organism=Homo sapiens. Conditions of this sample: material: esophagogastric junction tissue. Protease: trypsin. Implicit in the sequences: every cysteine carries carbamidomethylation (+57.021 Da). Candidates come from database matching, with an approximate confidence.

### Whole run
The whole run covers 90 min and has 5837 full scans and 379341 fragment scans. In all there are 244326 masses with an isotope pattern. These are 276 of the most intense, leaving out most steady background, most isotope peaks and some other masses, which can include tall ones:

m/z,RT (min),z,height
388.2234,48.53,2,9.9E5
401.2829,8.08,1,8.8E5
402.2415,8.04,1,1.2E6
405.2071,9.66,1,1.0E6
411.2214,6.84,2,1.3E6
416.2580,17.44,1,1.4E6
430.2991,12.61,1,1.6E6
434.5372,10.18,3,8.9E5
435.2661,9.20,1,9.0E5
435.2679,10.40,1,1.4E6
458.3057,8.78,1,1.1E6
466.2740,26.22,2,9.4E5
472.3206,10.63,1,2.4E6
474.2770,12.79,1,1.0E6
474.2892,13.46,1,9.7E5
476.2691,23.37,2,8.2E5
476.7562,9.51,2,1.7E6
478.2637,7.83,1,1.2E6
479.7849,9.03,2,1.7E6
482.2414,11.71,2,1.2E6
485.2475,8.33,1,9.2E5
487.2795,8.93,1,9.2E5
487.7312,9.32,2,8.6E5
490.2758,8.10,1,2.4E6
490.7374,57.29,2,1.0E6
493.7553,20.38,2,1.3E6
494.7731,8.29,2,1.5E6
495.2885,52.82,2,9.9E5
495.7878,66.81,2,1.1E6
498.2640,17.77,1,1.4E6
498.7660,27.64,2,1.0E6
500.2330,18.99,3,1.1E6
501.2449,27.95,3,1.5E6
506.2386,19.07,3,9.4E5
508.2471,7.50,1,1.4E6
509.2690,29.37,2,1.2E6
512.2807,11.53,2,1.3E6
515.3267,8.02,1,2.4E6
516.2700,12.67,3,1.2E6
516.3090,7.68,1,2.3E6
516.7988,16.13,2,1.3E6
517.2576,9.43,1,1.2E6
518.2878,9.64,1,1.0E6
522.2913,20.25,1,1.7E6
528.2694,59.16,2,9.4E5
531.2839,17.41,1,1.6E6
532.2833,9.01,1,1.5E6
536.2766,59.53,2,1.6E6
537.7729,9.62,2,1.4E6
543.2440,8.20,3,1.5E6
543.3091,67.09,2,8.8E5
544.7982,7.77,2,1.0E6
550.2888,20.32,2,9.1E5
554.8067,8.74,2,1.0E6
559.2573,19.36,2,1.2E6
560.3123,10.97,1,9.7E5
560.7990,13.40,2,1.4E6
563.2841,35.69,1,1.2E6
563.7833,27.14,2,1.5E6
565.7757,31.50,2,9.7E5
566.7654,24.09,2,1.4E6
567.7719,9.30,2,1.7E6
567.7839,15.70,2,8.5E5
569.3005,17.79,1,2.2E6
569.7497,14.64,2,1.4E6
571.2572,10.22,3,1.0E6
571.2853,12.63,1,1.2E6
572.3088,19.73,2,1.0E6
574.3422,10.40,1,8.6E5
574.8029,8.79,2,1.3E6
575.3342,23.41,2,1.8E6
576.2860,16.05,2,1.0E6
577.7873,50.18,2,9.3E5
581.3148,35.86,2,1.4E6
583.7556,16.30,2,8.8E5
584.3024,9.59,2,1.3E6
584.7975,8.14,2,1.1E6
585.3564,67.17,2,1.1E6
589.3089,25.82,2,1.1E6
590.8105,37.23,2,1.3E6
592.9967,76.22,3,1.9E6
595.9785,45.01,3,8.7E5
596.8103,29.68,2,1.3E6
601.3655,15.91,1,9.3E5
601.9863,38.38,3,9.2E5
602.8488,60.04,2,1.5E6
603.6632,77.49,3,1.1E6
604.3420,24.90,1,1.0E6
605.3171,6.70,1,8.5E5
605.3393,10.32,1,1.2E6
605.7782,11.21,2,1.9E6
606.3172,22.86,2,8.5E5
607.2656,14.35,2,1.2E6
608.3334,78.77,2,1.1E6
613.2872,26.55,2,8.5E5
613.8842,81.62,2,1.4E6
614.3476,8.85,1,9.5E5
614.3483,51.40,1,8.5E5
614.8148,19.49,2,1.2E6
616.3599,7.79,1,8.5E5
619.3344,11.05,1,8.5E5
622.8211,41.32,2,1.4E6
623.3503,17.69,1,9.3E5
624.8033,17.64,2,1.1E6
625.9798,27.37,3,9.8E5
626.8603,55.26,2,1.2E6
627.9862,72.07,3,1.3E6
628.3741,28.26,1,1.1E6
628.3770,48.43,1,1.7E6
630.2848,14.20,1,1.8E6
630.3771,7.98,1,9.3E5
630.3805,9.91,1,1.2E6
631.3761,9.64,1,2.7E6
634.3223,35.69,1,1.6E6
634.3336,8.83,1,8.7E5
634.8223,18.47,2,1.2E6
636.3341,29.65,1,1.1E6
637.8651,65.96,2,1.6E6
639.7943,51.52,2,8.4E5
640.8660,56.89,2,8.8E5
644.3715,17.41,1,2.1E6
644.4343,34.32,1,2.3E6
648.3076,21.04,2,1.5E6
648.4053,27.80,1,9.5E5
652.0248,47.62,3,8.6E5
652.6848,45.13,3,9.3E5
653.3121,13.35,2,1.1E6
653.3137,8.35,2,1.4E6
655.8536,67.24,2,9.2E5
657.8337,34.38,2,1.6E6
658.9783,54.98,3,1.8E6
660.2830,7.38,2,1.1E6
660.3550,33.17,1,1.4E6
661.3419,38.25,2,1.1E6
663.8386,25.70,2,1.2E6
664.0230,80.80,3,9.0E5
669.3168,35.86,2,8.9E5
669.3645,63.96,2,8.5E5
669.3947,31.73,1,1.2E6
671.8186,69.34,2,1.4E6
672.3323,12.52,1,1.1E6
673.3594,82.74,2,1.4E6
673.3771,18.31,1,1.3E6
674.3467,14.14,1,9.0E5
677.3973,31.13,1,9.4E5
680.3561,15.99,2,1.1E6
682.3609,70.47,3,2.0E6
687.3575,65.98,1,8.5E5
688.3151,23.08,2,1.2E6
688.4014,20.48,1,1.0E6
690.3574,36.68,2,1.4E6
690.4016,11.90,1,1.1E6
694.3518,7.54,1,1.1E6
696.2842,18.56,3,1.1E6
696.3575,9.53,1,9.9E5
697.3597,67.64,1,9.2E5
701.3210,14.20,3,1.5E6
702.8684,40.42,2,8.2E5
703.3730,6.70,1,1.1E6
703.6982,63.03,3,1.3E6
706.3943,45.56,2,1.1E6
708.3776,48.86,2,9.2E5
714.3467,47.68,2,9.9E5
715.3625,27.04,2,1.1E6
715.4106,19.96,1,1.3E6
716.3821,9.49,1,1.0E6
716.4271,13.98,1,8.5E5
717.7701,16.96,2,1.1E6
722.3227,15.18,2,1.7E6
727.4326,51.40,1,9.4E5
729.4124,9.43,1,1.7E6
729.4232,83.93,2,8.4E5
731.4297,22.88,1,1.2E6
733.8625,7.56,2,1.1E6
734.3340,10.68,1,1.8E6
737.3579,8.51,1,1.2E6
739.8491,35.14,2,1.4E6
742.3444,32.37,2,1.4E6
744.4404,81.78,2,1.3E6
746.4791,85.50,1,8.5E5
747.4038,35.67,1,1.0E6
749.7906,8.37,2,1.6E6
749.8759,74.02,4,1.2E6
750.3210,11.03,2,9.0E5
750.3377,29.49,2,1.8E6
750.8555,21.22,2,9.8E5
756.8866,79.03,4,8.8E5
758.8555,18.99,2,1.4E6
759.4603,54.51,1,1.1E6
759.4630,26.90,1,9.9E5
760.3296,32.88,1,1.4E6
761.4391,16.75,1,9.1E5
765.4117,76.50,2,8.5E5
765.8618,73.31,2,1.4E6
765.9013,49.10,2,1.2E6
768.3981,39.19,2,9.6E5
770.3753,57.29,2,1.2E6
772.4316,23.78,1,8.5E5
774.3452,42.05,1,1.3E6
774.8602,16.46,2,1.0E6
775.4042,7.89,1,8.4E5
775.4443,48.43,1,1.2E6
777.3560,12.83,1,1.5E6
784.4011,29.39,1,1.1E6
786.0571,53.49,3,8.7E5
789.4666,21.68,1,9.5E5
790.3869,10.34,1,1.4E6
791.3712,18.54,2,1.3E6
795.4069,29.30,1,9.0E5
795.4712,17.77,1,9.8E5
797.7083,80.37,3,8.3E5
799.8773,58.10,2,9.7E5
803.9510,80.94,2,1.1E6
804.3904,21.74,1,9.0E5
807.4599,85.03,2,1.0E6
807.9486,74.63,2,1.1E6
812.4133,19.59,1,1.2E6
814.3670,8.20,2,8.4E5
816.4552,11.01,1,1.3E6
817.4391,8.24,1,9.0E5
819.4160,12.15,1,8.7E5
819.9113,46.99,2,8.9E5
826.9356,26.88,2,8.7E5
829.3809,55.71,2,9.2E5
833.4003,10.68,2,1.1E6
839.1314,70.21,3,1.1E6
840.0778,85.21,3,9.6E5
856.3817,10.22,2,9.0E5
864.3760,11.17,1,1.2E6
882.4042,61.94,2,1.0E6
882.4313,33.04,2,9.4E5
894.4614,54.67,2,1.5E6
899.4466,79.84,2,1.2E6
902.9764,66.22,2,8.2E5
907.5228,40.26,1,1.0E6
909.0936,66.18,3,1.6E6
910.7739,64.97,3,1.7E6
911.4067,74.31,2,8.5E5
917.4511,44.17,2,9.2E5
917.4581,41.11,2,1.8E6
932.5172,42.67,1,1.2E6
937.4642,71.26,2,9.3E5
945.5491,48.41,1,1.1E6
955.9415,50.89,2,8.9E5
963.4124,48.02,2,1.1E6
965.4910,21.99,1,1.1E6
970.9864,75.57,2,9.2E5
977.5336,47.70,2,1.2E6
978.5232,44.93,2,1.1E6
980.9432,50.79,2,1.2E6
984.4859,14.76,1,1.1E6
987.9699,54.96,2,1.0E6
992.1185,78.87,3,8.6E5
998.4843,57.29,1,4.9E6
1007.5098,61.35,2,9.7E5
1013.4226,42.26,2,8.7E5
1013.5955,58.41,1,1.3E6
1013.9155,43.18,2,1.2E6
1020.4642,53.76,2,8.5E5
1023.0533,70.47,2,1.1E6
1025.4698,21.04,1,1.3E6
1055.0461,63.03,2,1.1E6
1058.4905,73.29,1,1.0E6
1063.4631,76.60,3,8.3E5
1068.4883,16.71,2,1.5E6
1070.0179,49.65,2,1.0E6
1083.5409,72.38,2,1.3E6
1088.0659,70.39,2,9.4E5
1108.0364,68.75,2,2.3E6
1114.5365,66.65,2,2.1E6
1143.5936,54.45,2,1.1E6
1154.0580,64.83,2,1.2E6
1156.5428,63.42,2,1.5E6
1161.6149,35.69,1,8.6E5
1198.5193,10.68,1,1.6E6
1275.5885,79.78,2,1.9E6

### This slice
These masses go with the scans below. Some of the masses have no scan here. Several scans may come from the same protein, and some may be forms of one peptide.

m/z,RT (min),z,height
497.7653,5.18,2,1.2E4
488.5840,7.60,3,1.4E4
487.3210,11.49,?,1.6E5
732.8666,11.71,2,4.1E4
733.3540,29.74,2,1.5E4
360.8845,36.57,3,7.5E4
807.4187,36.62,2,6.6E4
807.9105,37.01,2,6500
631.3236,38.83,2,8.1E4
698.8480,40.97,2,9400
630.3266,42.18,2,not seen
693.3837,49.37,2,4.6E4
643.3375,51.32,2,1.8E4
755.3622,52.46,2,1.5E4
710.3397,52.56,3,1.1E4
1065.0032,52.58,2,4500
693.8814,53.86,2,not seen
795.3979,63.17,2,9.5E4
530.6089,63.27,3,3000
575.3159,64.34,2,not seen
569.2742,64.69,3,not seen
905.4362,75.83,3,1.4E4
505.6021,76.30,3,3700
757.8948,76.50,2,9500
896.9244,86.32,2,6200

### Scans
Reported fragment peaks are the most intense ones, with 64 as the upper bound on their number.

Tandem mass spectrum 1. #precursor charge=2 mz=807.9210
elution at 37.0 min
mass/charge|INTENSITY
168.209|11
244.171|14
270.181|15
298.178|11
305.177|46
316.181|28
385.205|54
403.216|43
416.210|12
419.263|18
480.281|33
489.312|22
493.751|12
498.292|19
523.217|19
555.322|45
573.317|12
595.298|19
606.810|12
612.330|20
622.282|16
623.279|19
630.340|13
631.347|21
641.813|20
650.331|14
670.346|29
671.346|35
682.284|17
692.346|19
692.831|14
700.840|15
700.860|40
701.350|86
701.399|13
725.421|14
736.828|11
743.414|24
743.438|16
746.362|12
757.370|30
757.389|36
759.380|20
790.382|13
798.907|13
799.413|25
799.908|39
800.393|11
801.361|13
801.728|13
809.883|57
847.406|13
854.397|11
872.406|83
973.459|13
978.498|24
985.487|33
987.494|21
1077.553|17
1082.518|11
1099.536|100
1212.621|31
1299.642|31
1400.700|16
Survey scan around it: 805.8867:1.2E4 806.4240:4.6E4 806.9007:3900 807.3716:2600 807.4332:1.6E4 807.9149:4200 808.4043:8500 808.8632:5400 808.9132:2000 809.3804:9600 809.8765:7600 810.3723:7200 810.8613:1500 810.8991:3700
Proposed peptide: TITSLNLDSN(deam)HITGK 99%
From: Leiomodin-1 (LMOD1, P29536)
Peaks accounted for: y3 305.177 | y5 555.322 | y6 670.346 | y7 757.389 | y8 872.406 | y9 985.487 | y10 1099.536 | y11 1212.621 | y11++ 606.810 | y12 1299.642 | y12++ 650.331 | y13 1400.700 | y13++ 700.860 | b3 316.181 | b4 403.216 | b6 630.340 | b7 743.438 | y8-H2O 854.397 | y10-NH3 1082.518 | y12-NH3++ 641.813 | y13-NH3++ 692.346 | b3-H2O 298.178 | b4-H2O 385.205 | b5-H2O 498.292 | b6-H2O 612.330 | b7-H2O 725.421 | prec-H2O++ 798.907 | prec-NH3++ 799.413 | TSLN internal 416.210 | prec-NH3++ 13C 799.908

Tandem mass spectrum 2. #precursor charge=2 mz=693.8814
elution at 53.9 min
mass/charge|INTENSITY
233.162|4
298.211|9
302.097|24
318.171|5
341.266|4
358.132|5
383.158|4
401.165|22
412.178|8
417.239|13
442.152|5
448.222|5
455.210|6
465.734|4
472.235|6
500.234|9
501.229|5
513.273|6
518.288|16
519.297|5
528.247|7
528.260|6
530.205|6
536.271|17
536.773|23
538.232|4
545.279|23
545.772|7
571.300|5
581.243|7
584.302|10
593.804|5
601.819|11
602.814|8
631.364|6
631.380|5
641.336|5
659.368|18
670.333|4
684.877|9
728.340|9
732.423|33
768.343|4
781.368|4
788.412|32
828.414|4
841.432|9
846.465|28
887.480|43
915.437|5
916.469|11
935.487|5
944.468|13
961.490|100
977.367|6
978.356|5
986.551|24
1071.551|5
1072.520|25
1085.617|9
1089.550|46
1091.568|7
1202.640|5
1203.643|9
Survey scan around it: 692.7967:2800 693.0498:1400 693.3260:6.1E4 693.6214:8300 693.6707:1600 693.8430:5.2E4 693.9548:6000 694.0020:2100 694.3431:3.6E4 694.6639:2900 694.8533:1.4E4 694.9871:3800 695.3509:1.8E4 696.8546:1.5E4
Proposed peptide: ALLQN(deam)NTLTELR 95%
From: Leiomodin-1 (LMOD1, P29536)
Peaks accounted for: y3 417.239 | y4 518.288 | y5 631.380 | y6 732.423 | y7 846.465 | y8 961.490 | y9 1089.550 | y9++ 545.279 | y10 1202.640 | y10++ 601.819 | b3 298.211 | y8-NH3 944.468 | y9-H2O 1071.551 | y9-NH3 1072.520 | y9-H2O++ 536.271 | prec-H2O++ 684.877 | QN(deam)N internal 358.132 | y9-H2O++ 13C 536.773

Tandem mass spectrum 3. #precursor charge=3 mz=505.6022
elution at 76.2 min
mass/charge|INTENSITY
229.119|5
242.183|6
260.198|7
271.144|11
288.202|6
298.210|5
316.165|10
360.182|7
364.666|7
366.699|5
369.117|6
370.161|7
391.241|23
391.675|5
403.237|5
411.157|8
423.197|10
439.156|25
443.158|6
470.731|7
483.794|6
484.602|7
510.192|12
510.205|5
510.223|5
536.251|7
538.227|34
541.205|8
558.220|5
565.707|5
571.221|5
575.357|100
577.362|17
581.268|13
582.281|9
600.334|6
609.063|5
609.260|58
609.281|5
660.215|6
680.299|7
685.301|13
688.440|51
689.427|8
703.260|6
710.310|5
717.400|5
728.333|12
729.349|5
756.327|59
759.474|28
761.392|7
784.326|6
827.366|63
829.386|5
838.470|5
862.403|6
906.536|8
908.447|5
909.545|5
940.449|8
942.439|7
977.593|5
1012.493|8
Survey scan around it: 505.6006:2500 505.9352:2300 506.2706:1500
Proposed peptide: ADDHVAFAIAIMLK 99%
From: Leiomodin-1 (LMOD1, P29536)
Peaks accounted for: y2 260.198 | y3 391.241 | y5 575.357 | y6 688.440 | y7 759.474 | y8 906.536 | y9 977.593 | b4 439.156 | b5 538.227 | b6 609.260 | b7 756.327 | b8 827.366 | b9 940.449 | b9++ 470.731 | a6 581.268 | a7 728.333 | IAI internal 298.210 | DHVA internal 423.197

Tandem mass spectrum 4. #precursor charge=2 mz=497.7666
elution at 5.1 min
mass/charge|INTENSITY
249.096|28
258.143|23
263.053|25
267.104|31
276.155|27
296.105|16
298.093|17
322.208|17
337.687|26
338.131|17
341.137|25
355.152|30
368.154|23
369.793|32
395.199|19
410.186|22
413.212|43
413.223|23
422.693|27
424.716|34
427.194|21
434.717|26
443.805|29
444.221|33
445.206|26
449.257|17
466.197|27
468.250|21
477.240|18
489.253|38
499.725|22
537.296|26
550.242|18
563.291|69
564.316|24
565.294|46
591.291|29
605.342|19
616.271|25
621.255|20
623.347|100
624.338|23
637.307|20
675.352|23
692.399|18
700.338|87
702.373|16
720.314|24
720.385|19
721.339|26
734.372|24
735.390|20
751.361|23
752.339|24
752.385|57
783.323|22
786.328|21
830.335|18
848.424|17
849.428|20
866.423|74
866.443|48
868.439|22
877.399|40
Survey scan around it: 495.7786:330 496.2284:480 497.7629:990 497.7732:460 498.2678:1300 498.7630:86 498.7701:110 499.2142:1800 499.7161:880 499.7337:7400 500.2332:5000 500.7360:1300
Proposed peptide: KNEPLHEK 99%
From: Leiomodin-1 (LMOD1, P29536)
Peaks accounted for: y2 276.155 | y3 413.212 | y5 623.347 | y6 752.385 | y7 866.443 | b7 848.424 | b7++ 424.716 | y2-H2O 258.143 | y3-H2O 395.199 | y5-H2O 605.342 | y6-H2O 734.372 | b5-H2O 564.316 | b5-NH3 565.294 | prec-NH3++ 489.253

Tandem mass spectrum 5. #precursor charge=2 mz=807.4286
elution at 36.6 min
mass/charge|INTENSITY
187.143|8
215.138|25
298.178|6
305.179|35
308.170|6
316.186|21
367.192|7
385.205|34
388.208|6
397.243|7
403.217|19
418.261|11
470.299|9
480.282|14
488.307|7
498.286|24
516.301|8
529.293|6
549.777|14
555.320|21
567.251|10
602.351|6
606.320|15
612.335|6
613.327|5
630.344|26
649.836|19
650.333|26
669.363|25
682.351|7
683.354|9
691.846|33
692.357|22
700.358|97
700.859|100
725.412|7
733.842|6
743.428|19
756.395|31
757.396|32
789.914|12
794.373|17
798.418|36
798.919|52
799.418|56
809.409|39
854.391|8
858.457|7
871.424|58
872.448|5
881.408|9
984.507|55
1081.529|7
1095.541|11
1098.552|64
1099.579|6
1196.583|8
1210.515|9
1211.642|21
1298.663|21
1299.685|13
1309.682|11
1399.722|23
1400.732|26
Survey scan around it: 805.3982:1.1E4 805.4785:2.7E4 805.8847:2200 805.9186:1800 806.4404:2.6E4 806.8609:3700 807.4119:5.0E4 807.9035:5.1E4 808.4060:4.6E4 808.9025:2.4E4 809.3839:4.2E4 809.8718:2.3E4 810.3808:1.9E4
Relative to scan 1, this peptide measures about 0.98 Da lighter. Recurring here: that scan's b3, b4, b6, b7, y3 and y5. Shifted by that mass: scan 1's y6 to 669.363, y7 to 756.395, y8 to 871.424, y9 to 984.507, y10 to 1098.552.
Proposed peptide: TITSLNLDSNHITGK 99%
From: Leiomodin-1 (LMOD1, P29536)
Peaks accounted for: y3 305.179 | y4 418.261 | y5 555.320 | y6 669.363 | y7 756.395 | y8 871.424 | y9 984.507 | y10 1098.552 | y10++ 549.777 | y11 1211.642 | y11++ 606.320 | y12 1298.663 | y12++ 649.836 | y13 1399.722 | y13++ 700.358 | b2 215.138 | b3 316.186 | b4 403.217 | b5 516.301 | b6 630.344 | b7 743.428 | b8 858.457 | b11 1196.583 | b12 1309.682 | y8-NH3 854.391 | y10-NH3 1081.529 | y13-NH3++ 691.846 | b3-H2O 298.178 | b4-H2O 385.205 | b5-H2O 498.286 | b6-H2O 612.335 | b7-H2O 725.412 | a2 187.143 | a5 488.307 | a6 602.351 | prec-H2O++ 798.418 | prec-NH3++ 798.919 | y12++ 13C 650.333 | y13++ 13C 700.859 | prec-NH3++ 13C 799.418 | y13 13C 1400.732

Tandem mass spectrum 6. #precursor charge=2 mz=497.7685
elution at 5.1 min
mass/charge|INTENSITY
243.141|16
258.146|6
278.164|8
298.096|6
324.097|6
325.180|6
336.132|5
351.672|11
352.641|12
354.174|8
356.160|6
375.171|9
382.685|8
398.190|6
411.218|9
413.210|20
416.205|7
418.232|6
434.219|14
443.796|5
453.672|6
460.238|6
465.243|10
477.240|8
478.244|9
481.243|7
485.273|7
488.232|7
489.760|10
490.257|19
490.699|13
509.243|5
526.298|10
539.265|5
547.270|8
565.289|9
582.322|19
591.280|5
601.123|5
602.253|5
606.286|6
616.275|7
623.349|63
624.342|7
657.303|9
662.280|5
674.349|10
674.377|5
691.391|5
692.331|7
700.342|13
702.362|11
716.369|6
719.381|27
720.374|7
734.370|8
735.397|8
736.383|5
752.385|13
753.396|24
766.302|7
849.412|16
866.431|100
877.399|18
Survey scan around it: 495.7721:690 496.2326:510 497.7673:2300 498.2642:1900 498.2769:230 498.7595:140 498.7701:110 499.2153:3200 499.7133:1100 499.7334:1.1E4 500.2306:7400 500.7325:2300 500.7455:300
Same precursor as scan 4 and at about the same time. The peaks in common include scan 4's y3, y5, y6 and y7.
Proposed peptide: KNEPLHEK 99%
From: Leiomodin-1 (LMOD1, P29536)
Peaks accounted for: y3 413.210 | y4 526.298 | y5 623.349 | y6 752.385 | y7 866.431 | b2 243.141 | b5 582.322 | b6 719.381 | y2-H2O 258.146 | y6-H2O 734.370 | y7-NH3 849.412 | b3-H2O 354.174 | b5-NH3 565.289 | b6-NH3 702.362 | b7-NH3++ 416.205 | EPLH internal 477.240

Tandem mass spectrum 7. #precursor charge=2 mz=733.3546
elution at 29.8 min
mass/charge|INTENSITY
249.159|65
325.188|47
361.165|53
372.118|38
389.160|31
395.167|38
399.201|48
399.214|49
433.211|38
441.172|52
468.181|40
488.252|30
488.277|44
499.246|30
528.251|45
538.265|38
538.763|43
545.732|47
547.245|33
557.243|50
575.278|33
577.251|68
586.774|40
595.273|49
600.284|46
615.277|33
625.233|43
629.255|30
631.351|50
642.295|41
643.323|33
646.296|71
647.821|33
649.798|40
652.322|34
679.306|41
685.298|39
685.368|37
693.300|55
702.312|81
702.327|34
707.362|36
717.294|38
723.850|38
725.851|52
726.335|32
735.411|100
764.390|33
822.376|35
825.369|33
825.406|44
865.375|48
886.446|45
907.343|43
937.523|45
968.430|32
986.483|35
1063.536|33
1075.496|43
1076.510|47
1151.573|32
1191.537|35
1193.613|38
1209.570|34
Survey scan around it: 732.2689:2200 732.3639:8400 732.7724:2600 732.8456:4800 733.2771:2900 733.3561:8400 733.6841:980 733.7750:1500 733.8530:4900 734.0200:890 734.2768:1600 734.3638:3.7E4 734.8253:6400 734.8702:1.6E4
Proposed peptide: YLNPLYSSESHR 99%
From: Phosphatidylinositol-3,5-bisphosphate 3-phosphatase MTMR6 (MTMR6, Q9Y217)
Peaks accounted for: y3 399.214 | y4 528.251 | y5 615.277 | y6 702.312 | y7 865.375 | y9 1075.496 | y9++ 538.265 | y10++ 595.273 | b4 488.252 | b6 764.390 | b11++ 646.296 | y6-NH3 685.298 | y10-NH3++ 586.774 | y11-NH3++ 643.323 | a2 249.159 | SESH internal 441.172 | y9++ 13C 538.763

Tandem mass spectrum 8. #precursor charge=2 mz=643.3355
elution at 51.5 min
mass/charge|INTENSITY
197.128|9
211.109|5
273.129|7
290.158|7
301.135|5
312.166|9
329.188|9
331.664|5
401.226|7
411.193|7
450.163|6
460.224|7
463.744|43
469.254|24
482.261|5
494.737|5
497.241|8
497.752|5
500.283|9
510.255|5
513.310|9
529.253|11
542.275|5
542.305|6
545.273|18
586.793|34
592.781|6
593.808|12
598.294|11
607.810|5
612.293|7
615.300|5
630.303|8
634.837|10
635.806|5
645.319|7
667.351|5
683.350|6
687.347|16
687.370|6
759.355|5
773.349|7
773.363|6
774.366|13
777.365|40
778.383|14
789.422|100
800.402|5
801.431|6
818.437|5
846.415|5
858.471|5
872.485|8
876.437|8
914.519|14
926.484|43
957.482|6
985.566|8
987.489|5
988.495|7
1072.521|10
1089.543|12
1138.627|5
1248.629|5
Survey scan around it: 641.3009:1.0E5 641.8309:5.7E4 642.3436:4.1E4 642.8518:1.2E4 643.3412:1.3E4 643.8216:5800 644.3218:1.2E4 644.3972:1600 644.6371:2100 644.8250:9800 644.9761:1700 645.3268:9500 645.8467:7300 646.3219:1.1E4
Proposed peptide: unassigned

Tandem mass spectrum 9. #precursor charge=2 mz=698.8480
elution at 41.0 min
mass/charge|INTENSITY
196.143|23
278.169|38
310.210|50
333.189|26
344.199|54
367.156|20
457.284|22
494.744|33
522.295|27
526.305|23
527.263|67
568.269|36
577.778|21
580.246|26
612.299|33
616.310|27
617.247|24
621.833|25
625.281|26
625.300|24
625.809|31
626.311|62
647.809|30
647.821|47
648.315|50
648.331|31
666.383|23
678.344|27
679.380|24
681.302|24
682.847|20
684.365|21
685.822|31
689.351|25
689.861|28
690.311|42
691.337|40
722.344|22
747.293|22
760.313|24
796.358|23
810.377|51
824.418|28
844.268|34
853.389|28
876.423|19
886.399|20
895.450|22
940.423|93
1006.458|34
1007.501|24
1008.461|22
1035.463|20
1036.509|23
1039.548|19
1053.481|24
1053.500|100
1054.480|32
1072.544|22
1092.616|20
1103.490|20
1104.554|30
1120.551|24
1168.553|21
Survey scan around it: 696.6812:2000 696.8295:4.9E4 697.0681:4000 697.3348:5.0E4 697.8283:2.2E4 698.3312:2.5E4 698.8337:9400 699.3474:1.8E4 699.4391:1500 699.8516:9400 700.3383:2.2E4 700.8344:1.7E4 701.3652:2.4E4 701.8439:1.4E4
Proposed peptide: FPVLSYYHQDK 99%
From: Phosphatidylinositol-3,5-bisphosphate 3-phosphatase MTMR6 (MTMR6, Q9Y217)
Peaks accounted for: y4 527.263 | y6 853.389 | y7 940.423 | y8 1053.500 | b3 344.199 | b4 457.284 | b8 1007.501 | b10++ 625.809 | y9-NH3++ 568.269 | y10-H2O++ 616.310 | b5-H2O 526.305

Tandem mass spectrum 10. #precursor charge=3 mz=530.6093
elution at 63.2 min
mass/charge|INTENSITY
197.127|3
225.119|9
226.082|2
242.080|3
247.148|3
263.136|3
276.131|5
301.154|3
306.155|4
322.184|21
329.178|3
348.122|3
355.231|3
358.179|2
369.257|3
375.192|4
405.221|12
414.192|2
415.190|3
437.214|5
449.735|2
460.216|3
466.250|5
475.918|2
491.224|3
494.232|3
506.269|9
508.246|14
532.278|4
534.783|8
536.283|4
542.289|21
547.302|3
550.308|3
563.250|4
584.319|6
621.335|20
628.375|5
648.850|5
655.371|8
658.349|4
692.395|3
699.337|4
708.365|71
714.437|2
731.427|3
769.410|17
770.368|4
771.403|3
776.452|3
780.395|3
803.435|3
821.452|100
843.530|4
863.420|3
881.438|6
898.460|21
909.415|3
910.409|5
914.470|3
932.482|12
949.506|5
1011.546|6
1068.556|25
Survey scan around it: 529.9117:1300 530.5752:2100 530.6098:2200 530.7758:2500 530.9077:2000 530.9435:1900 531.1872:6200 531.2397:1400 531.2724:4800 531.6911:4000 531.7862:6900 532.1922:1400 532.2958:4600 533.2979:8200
Proposed peptide: FQFVGIENIHVMR 99%
From: Phosphatidylinositol-3,5-bisphosphate 3-phosphatase MTMR6 (MTMR6, Q9Y217)
Peaks accounted for: y2 306.155 | y3 405.221 | y4 542.289 | y5 655.371 | y6 769.410 | y7 898.460 | y7++ 449.735 | y8 1011.546 | y8++ 506.269 | y9 1068.556 | y9++ 534.783 | y10++ 584.319 | b2 276.131 | b12++ 708.365 | y4-NH3++ 263.136 | y7-NH3 881.438 | y11-H2O++ 648.850 | ENIH internal 494.232

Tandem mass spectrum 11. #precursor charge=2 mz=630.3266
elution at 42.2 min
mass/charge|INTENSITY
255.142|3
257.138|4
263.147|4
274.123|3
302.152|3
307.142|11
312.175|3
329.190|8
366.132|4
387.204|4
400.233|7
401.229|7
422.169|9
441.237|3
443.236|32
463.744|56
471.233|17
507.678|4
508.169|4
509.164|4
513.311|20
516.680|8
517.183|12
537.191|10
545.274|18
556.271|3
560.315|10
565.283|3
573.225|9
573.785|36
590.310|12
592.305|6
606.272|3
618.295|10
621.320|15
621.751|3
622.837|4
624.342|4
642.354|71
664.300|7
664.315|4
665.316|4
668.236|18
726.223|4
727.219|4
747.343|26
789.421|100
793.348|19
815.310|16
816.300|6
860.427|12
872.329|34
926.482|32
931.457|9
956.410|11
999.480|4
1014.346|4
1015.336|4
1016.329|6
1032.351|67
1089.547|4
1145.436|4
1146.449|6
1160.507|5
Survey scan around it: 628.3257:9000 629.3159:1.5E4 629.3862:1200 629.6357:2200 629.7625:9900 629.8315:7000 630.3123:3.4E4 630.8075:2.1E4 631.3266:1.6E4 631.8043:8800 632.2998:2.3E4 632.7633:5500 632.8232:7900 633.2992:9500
Proposed peptide: LGYHFELAGPR 99%
From: Leiomodin-1 (LMOD1, P29536)
Peaks accounted for: y3 329.190 | y4 400.233 | y5 513.311 | y6 642.354 | y7 789.421 | y8 926.482 | y8++ 463.744 | y9 1089.547 | y9++ 545.274 | y10++ 573.785 | b4 471.233 | b5 618.295 | b6 747.343 | b7 860.427 | b8 931.457 | y2-NH3 255.142 | y6-H2O 624.342 | a4 443.236 | a5 590.310 | prec-H2O++ 621.320
Probably mixed in: LICGFMDDCK (2+, m/z 629.77): y2 307.142 | b3 387.204 | y3 422.169 | y4 537.191 | y5 668.236 | y7 872.329 | y8 1032.351 | y9 1145.436

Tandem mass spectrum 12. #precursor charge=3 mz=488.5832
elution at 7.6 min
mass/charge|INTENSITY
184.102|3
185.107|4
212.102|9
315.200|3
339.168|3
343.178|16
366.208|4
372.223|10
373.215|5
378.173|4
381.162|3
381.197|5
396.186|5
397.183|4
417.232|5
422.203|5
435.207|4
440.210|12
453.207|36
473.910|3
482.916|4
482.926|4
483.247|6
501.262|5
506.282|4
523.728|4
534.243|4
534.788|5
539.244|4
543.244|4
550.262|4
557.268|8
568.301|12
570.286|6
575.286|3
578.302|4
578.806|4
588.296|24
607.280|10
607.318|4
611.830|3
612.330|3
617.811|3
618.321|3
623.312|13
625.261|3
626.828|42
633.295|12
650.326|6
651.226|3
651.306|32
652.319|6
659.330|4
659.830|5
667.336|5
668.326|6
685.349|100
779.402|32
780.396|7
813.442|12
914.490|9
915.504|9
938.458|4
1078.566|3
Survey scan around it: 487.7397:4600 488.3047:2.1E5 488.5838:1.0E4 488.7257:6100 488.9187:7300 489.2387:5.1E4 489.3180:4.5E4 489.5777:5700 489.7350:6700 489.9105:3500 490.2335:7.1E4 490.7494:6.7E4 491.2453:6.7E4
Proposed peptide: QT(-h2o)PSGPTKPSEGPAK 90%
From: Leiomodin-1 (LMOD1, P29536)
Peaks accounted for: y3 315.200 | y4 372.223 | y5 501.262 | y6 588.296 | y7 685.349 | y7++ 343.178 | y8 813.442 | y9 914.490 | y11++ 534.788 | y12++ 578.302 | y13++ 626.828 | b2 212.102 | b4 396.186 | b5 453.207 | b6 550.262 | b7 651.306 | b8 779.402 | b14++ 659.330 | y6-H2O 570.286 | y7-H2O 667.336 | y7-NH3 668.326 | y13-NH3++ 618.321 | y14-NH3++ 659.830 | b4-H2O 378.173 | b7-H2O 633.295 | b8-H2O++ 381.197 | a7 623.312 | prec-NH3+++ 482.916 | PSGP internal 339.168 | PSGPT internal 440.210 | PSEGPA internal 539.244 | prec-NH3+++ 13C 483.247 | y12++ 13C 578.806

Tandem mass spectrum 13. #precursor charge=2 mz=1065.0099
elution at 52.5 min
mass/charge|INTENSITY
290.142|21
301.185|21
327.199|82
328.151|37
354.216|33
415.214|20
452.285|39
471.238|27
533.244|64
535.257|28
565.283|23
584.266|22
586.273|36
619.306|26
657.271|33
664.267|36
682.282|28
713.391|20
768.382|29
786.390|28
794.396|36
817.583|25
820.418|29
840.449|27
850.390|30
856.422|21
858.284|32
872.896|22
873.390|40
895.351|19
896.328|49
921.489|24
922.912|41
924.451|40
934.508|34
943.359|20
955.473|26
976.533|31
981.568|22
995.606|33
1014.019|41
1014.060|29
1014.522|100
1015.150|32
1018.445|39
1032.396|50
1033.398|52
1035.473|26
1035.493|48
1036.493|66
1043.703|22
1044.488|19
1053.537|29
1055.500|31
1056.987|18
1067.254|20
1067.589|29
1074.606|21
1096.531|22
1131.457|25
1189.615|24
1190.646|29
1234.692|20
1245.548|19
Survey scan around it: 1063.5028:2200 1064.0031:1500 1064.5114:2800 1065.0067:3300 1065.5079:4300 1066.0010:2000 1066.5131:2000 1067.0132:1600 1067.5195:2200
Proposed peptide: AITVENASVLVHCSDGWDR 90%
From: Phosphatidylinositol-3,5-bisphosphate 3-phosphatase MTMR6 (MTMR6, Q9Y217)
Peaks accounted for: y2 290.142 | y4 533.244 | y7 895.351 | y8 1032.396 | y9 1131.457 | y15++ 872.896 | b8 786.390 | b12 1234.692 | b8-H2O 768.382 | y15++ 13C 873.390 | y8 13C 1033.398

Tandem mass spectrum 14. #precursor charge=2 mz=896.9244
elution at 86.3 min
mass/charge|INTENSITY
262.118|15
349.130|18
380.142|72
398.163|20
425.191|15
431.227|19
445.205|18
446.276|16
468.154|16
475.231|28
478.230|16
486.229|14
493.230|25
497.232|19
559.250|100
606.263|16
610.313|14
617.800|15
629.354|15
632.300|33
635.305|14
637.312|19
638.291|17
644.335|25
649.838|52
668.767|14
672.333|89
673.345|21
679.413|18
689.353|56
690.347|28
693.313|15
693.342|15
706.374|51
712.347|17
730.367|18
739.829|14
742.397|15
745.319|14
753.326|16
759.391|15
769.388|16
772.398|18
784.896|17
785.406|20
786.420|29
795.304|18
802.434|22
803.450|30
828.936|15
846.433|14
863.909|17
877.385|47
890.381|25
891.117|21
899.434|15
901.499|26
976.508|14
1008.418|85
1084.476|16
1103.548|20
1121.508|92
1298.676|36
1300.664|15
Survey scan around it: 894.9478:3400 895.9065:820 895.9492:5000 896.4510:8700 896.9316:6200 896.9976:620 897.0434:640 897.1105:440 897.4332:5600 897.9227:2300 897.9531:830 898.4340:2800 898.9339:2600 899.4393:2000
Proposed peptide: (pyro)-QSVFNIIMNMNEQNK 90%
From: Phosphatidylinositol-3,5-bisphosphate 3-phosphatase MTMR6 (MTMR6, Q9Y217)
Peaks accounted for: y5 632.300 | y7 877.385 | y8 1008.418 | y9 1121.508 | y10++ 617.800 | b4 445.205 | b5 559.250 | b6 672.333 | b7 785.406 | y6-H2O 745.319 | y12-NH3++ 739.829 | b8-NH3 899.434 | a6 644.335

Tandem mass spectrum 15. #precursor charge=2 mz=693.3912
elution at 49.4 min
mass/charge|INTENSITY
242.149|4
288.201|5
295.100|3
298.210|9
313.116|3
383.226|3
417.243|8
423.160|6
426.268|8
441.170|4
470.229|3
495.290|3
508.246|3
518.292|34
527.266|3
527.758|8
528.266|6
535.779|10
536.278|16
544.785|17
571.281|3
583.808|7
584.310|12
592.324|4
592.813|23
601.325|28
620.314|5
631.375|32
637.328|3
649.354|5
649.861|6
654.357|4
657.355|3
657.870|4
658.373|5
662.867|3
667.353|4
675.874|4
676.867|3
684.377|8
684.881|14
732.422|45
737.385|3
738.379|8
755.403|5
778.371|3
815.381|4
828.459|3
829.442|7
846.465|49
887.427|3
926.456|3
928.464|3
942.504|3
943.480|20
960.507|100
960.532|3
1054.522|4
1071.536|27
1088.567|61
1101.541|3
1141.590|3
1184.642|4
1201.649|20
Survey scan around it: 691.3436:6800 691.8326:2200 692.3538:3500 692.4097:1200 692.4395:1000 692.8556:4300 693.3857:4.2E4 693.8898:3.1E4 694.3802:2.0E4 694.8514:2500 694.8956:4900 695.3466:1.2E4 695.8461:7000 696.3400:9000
Compared with scan 2, this peptide measures about 0.98 Da lighter. Shared peaks include that scan's b3, y3, y4, y5, y6 and y7. Moved by the same mass, divided by the ion's charge: that scan's y8 to 960.507, y9 to 1088.567, y9++ to 544.785, y10 to 1201.649, y10++ to 601.325.
Proposed peptide: ALLQNNTLTELR 99%
From: Leiomodin-1 (LMOD1, P29536)
Peaks accounted for: y2 288.201 | y3 417.243 | y4 518.292 | y5 631.375 | y6 732.422 | y7 846.465 | y8 960.507 | y9 1088.567 | y9++ 544.785 | y10 1201.649 | y10++ 601.325 | y11++ 657.870 | b3 298.210 | b4 426.268 | b6 654.357 | b7 755.403 | y7-H2O 828.459 | y7-NH3 829.442 | y8-H2O 942.504 | y8-NH3 943.480 | y9-NH3 1071.536 | y9-H2O++ 535.779 | y9-NH3++ 536.278 | y10-H2O++ 592.324 | y10-NH3++ 592.813 | y11-NH3++ 649.354 | b6-NH3 637.328 | b7-H2O 737.385 | b7-NH3 738.379 | prec-H2O++ 684.377 | prec-NH3++ 684.881 | LQ internal 242.149 | y11-NH3++ 13C 649.861 | y11++ 13C 658.373

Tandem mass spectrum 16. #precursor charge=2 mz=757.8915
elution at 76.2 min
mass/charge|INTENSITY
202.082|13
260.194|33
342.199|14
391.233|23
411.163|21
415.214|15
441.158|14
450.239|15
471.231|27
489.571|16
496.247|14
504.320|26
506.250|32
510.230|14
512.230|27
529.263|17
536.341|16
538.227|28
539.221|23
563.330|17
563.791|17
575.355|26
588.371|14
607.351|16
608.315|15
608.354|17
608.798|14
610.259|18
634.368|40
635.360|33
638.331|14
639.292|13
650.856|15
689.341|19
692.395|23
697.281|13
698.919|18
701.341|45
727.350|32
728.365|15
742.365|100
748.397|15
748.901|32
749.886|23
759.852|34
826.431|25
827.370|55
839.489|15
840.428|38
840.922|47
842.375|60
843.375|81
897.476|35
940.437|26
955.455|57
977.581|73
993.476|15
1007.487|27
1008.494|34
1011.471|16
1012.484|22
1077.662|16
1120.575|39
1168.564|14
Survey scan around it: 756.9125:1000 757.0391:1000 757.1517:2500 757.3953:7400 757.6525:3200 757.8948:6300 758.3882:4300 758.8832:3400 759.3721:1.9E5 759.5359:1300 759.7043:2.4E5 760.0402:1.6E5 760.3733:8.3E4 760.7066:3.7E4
The same neutral mass as scan 3, in a different charge state and at about the same time. The peaks in common include that scan's b5, b8, b9, y2, y3, y5 and y9.
Proposed peptide: ADDHVAFAIAIMLK 90%
From: Leiomodin-1 (LMOD1, P29536)
Peaks accounted for: y2 260.194 | y3 391.233 | y4 504.320 | y5 575.355 | y9 977.581 | y11++ 607.351 | b5 538.227 | b8 827.370 | b9 940.437 | b10 1011.471 | b10++ 506.250 | b10-H2O 993.476 | a5 510.230 | prec-H2O++ 748.901

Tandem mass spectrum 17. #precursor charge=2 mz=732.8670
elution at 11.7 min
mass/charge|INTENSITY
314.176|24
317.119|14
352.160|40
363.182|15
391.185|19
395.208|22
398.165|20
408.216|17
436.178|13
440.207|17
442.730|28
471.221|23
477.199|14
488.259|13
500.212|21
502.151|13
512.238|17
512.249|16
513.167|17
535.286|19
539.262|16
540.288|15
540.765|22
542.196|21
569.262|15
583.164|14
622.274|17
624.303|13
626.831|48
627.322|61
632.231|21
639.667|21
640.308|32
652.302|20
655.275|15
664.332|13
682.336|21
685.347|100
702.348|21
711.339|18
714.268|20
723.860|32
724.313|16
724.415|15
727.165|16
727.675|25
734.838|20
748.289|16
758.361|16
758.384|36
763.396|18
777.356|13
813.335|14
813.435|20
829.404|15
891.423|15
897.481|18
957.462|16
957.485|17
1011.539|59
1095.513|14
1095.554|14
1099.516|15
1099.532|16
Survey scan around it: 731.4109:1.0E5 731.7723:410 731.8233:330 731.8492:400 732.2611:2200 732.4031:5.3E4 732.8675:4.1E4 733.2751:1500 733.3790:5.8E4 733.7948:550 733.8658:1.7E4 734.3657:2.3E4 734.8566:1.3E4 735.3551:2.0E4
Compared with scan 12, the neutral mass is about 0.99 Da heavier. The peaks in common include that scan's y7, y8 and y13++. Moved by the same mass: scan 12's b7 to 652.302.
Proposed peptide: (pyro)-QTPSGPTKPSEGPAK 90%
From: Leiomodin-1 (LMOD1, P29536)
Peaks accounted for: y7 685.347 | y8 813.435 | y10 1011.539 | y13++ 626.831 | b7 652.302 | b13++ 624.303 | y9-NH3 897.481 | b5-H2O 436.178 | prec-H2O++ 723.860

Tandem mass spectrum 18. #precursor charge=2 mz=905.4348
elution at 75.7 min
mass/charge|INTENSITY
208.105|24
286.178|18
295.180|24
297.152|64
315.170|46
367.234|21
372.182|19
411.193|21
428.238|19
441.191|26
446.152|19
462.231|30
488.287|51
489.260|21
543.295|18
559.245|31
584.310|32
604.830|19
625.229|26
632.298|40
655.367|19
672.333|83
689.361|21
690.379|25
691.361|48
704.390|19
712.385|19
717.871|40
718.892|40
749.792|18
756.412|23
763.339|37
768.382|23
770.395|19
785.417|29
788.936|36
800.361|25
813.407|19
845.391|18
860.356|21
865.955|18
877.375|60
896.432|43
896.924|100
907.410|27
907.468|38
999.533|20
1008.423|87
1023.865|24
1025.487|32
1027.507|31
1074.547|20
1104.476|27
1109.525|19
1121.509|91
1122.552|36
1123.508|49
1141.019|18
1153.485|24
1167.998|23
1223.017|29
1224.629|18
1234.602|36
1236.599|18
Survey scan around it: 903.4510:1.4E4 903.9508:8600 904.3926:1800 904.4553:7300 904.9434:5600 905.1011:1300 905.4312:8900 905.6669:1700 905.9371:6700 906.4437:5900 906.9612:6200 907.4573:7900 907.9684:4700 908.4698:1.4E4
Against scan 14, the neutral mass is about 17.02 Da heavier. The peaks in common include that scan's y5, y7, y8 and y9. Moved by the same mass: scan 14's b4 to 462.231, b6 to 689.361.
Proposed peptide: QSVFNIIMNMNEQNK 99%
From: Phosphatidylinositol-3,5-bisphosphate 3-phosphatase MTMR6 (MTMR6, Q9Y217)
Peaks accounted for: y5 632.298 | y6 763.339 | y7 877.375 | y8 1008.423 | y9 1121.509 | y10 1234.602 | b3 315.170 | b4 462.231 | b6 689.361 | y3-NH3 372.182 | y7-NH3 860.356 | y9-NH3 1104.476 | b3-H2O 297.152 | b5-NH3 559.245 | b6-NH3 672.333 | b7-NH3 785.417 | prec-H2O++ 896.432 | prec-NH3++ 896.924 | FNII internal 488.287

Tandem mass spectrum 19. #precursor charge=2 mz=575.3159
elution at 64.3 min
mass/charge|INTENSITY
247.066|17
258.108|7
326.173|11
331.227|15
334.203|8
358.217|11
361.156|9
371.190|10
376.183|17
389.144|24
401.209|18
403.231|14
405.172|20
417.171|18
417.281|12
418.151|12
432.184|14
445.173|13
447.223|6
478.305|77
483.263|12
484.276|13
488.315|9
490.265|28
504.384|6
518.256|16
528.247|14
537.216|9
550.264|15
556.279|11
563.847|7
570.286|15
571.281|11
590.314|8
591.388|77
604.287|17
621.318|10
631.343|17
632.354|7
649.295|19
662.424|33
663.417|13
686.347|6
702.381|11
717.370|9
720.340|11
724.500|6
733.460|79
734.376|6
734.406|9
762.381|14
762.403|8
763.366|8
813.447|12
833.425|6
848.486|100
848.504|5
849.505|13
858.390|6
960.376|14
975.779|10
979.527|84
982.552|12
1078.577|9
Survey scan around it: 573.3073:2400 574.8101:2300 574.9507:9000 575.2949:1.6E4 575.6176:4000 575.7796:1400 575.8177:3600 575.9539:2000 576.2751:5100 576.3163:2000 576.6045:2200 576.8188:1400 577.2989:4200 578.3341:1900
Proposed peptide: AVMDAAIFLAK 99%
From: Phosphatidylinositol-3,5-bisphosphate 3-phosphatase MTMR6 (MTMR6, Q9Y217)
Peaks accounted for: y3 331.227 | y4 478.305 | y5 591.388 | y6 662.424 | y7 733.460 | y8 848.486 | y9 979.527 | y9++ 490.265 | y10 1078.577 | DAA internal 258.108 | DAAI internal 371.190 | AAIF internal 403.231

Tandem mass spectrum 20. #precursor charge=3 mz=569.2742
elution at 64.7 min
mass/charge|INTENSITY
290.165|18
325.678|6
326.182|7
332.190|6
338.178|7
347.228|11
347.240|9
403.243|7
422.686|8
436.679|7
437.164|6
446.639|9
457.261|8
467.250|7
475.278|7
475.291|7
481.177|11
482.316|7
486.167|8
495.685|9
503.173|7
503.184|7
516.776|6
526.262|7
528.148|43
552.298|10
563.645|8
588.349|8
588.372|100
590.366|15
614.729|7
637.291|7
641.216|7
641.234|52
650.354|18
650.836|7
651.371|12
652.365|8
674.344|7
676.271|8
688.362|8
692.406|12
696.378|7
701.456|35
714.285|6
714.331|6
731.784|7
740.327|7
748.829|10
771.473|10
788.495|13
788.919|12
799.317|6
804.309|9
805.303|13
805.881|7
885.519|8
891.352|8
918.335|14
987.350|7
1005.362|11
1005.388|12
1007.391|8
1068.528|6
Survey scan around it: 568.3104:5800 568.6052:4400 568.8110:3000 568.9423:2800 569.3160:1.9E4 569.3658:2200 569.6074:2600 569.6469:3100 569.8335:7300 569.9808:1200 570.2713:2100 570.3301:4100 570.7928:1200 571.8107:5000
Proposed peptide: DCHDIYNSLLQLSK 99%
From: Phosphatidylinositol-3,5-bisphosphate 3-phosphatase MTMR6 (MTMR6, Q9Y217)
Peaks accounted for: y3 347.228 | y4 475.291 | y5 588.372 | y6 701.456 | y7 788.495 | b4 528.148 | b5 641.234 | b6 804.309 | b7 918.335 | b8 1005.362 | b8++ 503.184 | y7-NH3 771.473 | y8-NH3 885.519 | b8-H2O 987.350

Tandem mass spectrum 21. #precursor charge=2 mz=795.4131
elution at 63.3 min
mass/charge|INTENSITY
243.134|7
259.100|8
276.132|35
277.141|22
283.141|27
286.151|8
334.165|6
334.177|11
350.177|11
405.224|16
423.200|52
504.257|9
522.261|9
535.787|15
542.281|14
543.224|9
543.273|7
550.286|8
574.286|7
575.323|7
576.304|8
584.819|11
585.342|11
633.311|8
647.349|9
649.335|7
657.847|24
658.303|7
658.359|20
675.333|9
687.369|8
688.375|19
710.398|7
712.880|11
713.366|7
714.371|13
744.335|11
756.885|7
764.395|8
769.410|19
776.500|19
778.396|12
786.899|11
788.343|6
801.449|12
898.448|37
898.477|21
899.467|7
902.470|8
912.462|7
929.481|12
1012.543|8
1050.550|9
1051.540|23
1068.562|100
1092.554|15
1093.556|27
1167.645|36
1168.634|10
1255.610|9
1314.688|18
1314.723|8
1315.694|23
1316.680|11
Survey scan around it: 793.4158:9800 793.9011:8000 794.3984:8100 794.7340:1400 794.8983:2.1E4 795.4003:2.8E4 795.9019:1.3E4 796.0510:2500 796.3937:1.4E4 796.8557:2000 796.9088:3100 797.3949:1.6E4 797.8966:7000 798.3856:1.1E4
Same neutral mass as scan 10, at another charge and at about the same time. Shared peaks include that scan's b2, y3, y4, y6, y7 and y9.
Proposed peptide: FQFVGIENIHVMR 99%
From: Phosphatidylinositol-3,5-bisphosphate 3-phosphatase MTMR6 (MTMR6, Q9Y217)
Peaks accounted for: y3 405.224 | y4 542.281 | y6 769.410 | y7 898.448 | y9 1068.562 | y11 1314.688 | y11++ 657.847 | b2 276.132 | b3 423.200 | b4 522.261 | y9-H2O 1050.550 | y9-NH3 1051.540 | y11-NH3++ 649.335 | y12-H2O++ 712.880 | y12-NH3++ 713.366 | b4-H2O 504.257 | b6-NH3 675.333 | prec-NH3++ 786.899 | IE internal 243.134 | y11 13C 1315.694

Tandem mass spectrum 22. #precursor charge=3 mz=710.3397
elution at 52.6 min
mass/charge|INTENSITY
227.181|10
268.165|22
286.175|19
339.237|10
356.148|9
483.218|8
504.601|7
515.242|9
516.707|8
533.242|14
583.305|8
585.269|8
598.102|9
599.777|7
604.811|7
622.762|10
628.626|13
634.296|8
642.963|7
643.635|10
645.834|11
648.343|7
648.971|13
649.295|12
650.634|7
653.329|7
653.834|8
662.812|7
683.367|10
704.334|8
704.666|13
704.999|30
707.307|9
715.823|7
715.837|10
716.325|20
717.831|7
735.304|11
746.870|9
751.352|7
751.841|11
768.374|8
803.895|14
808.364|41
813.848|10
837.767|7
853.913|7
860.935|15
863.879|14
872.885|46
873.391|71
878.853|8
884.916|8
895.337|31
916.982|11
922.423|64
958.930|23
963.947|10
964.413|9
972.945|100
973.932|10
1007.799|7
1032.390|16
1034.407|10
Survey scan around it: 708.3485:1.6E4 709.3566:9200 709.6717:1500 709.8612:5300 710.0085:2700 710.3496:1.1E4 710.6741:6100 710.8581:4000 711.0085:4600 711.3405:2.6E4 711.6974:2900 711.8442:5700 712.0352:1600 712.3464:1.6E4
The same neutral mass as scan 13, at another charge and at about the same time. Recurring here: scan 13's y4, y7, y8 and y15++.
Proposed peptide: AITVENASVLVHCSDGWDR 99%
From: Phosphatidylinositol-3,5-bisphosphate 3-phosphatase MTMR6 (MTMR6, Q9Y217)
Peaks accounted for: y4 533.242 | y6 735.304 | y7 895.337 | y8 1032.390 | y8++ 516.707 | y12++ 715.823 | y13++ 751.352 | y14++ 808.364 | y15++ 872.885 | y16++ 922.423 | y17++ 972.945 | b3 286.175 | y4-H2O 515.242 | y12-NH3++ 707.307 | y15-H2O++ 863.879 | y17-H2O++ 963.947 | b3-H2O 268.165 | b8-H2O 768.374 | prec-H2O+++ 704.334 | prec-NH3+++ 704.666 | prec-NH3+++ 13C 704.999 | y15++ 13C 873.391

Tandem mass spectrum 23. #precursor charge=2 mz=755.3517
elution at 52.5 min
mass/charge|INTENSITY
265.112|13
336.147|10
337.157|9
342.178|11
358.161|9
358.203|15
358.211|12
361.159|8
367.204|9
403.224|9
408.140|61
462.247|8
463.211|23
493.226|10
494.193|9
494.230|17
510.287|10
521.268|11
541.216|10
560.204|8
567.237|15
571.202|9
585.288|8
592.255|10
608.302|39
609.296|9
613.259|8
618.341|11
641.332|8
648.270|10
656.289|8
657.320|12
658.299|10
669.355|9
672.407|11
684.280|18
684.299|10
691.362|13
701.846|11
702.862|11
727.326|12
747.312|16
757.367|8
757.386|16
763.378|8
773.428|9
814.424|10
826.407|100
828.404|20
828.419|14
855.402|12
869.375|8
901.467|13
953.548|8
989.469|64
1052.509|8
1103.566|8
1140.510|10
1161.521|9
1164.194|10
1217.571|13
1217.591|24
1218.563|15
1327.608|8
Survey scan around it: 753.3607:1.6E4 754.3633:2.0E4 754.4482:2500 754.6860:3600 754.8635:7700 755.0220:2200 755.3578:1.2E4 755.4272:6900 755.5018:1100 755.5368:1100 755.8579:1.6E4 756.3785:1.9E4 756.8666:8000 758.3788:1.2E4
Proposed peptide: YEDLYAFSYNPK 99%
From: Phosphatidylinositol-3,5-bisphosphate 3-phosphatase MTMR6 (MTMR6, Q9Y217)
Peaks accounted for: y3 358.211 | y4 521.268 | y5 608.302 | y7 826.407 | y8 989.469 | y10 1217.591 | y10++ 609.296 | b3 408.140 | b5 684.280 | a5 656.289 | EDL internal 358.161

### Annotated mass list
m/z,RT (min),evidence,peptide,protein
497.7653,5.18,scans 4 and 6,KNEPLHEK,LMOD1
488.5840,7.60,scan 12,QT(-h2o)PSGPTKPSEGPAK,LMOD1
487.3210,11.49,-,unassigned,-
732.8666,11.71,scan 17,(pyro)-QTPSGPTKPSEGPAK,LMOD1
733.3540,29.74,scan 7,YLNPLYSSESHR,MTMR6
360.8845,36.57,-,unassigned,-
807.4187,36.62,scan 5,TITSLNLDSNHITGK,LMOD1
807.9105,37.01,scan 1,TITSLNLDSN(deam)HITGK,LMOD1
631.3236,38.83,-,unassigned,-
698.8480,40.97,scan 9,FPVLSYYHQDK,MTMR6
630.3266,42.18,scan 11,LGYHFELAGPR,LMOD1
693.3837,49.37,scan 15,ALLQNNTLTELR,LMOD1
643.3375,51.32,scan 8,unassigned,-
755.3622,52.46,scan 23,YEDLYAFSYNPK,MTMR6
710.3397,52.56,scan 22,AITVENASVLVHCSDGWDR,MTMR6
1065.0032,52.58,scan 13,AITVENASVLVHCSDGWDR,MTMR6
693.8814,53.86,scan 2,ALLQN(deam)NTLTELR,LMOD1
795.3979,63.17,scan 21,FQFVGIENIHVMR,MTMR6
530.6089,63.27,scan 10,FQFVGIENIHVMR,MTMR6
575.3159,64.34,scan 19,AVMDAAIFLAK,MTMR6
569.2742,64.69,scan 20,DCHDIYNSLLQLSK,MTMR6
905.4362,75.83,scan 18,QSVFNIIMNMNEQNK,MTMR6
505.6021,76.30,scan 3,ADDHVAFAIAIMLK,LMOD1
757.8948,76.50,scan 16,ADDHVAFAIAIMLK,LMOD1
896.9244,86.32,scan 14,(pyro)-QSVFNIIMNMNEQNK,MTMR6

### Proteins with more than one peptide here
- Scans 1, 2, 3, 4, 5, 6, 11, 12, 15, 16 and 17: 6 peptides of Leiomodin-1 (LMOD1, P29536). These scans cover residues 273-280, 294-308, 371-384, 388-402, 410-421 and 450-460 of its 600 residues.
- Scans 7, 9, 10, 13, 14, 18, 19, 20, 21, 22 and 23: 8 peptides of Phosphatidylinositol-3,5-bisphosphate 3-phosphatase MTMR6 (MTMR6, Q9Y217). These scans cover residues 87-100, 104-115, 186-196, 266-278, 313-342, 468-479 and 510-524 of its 621 residues.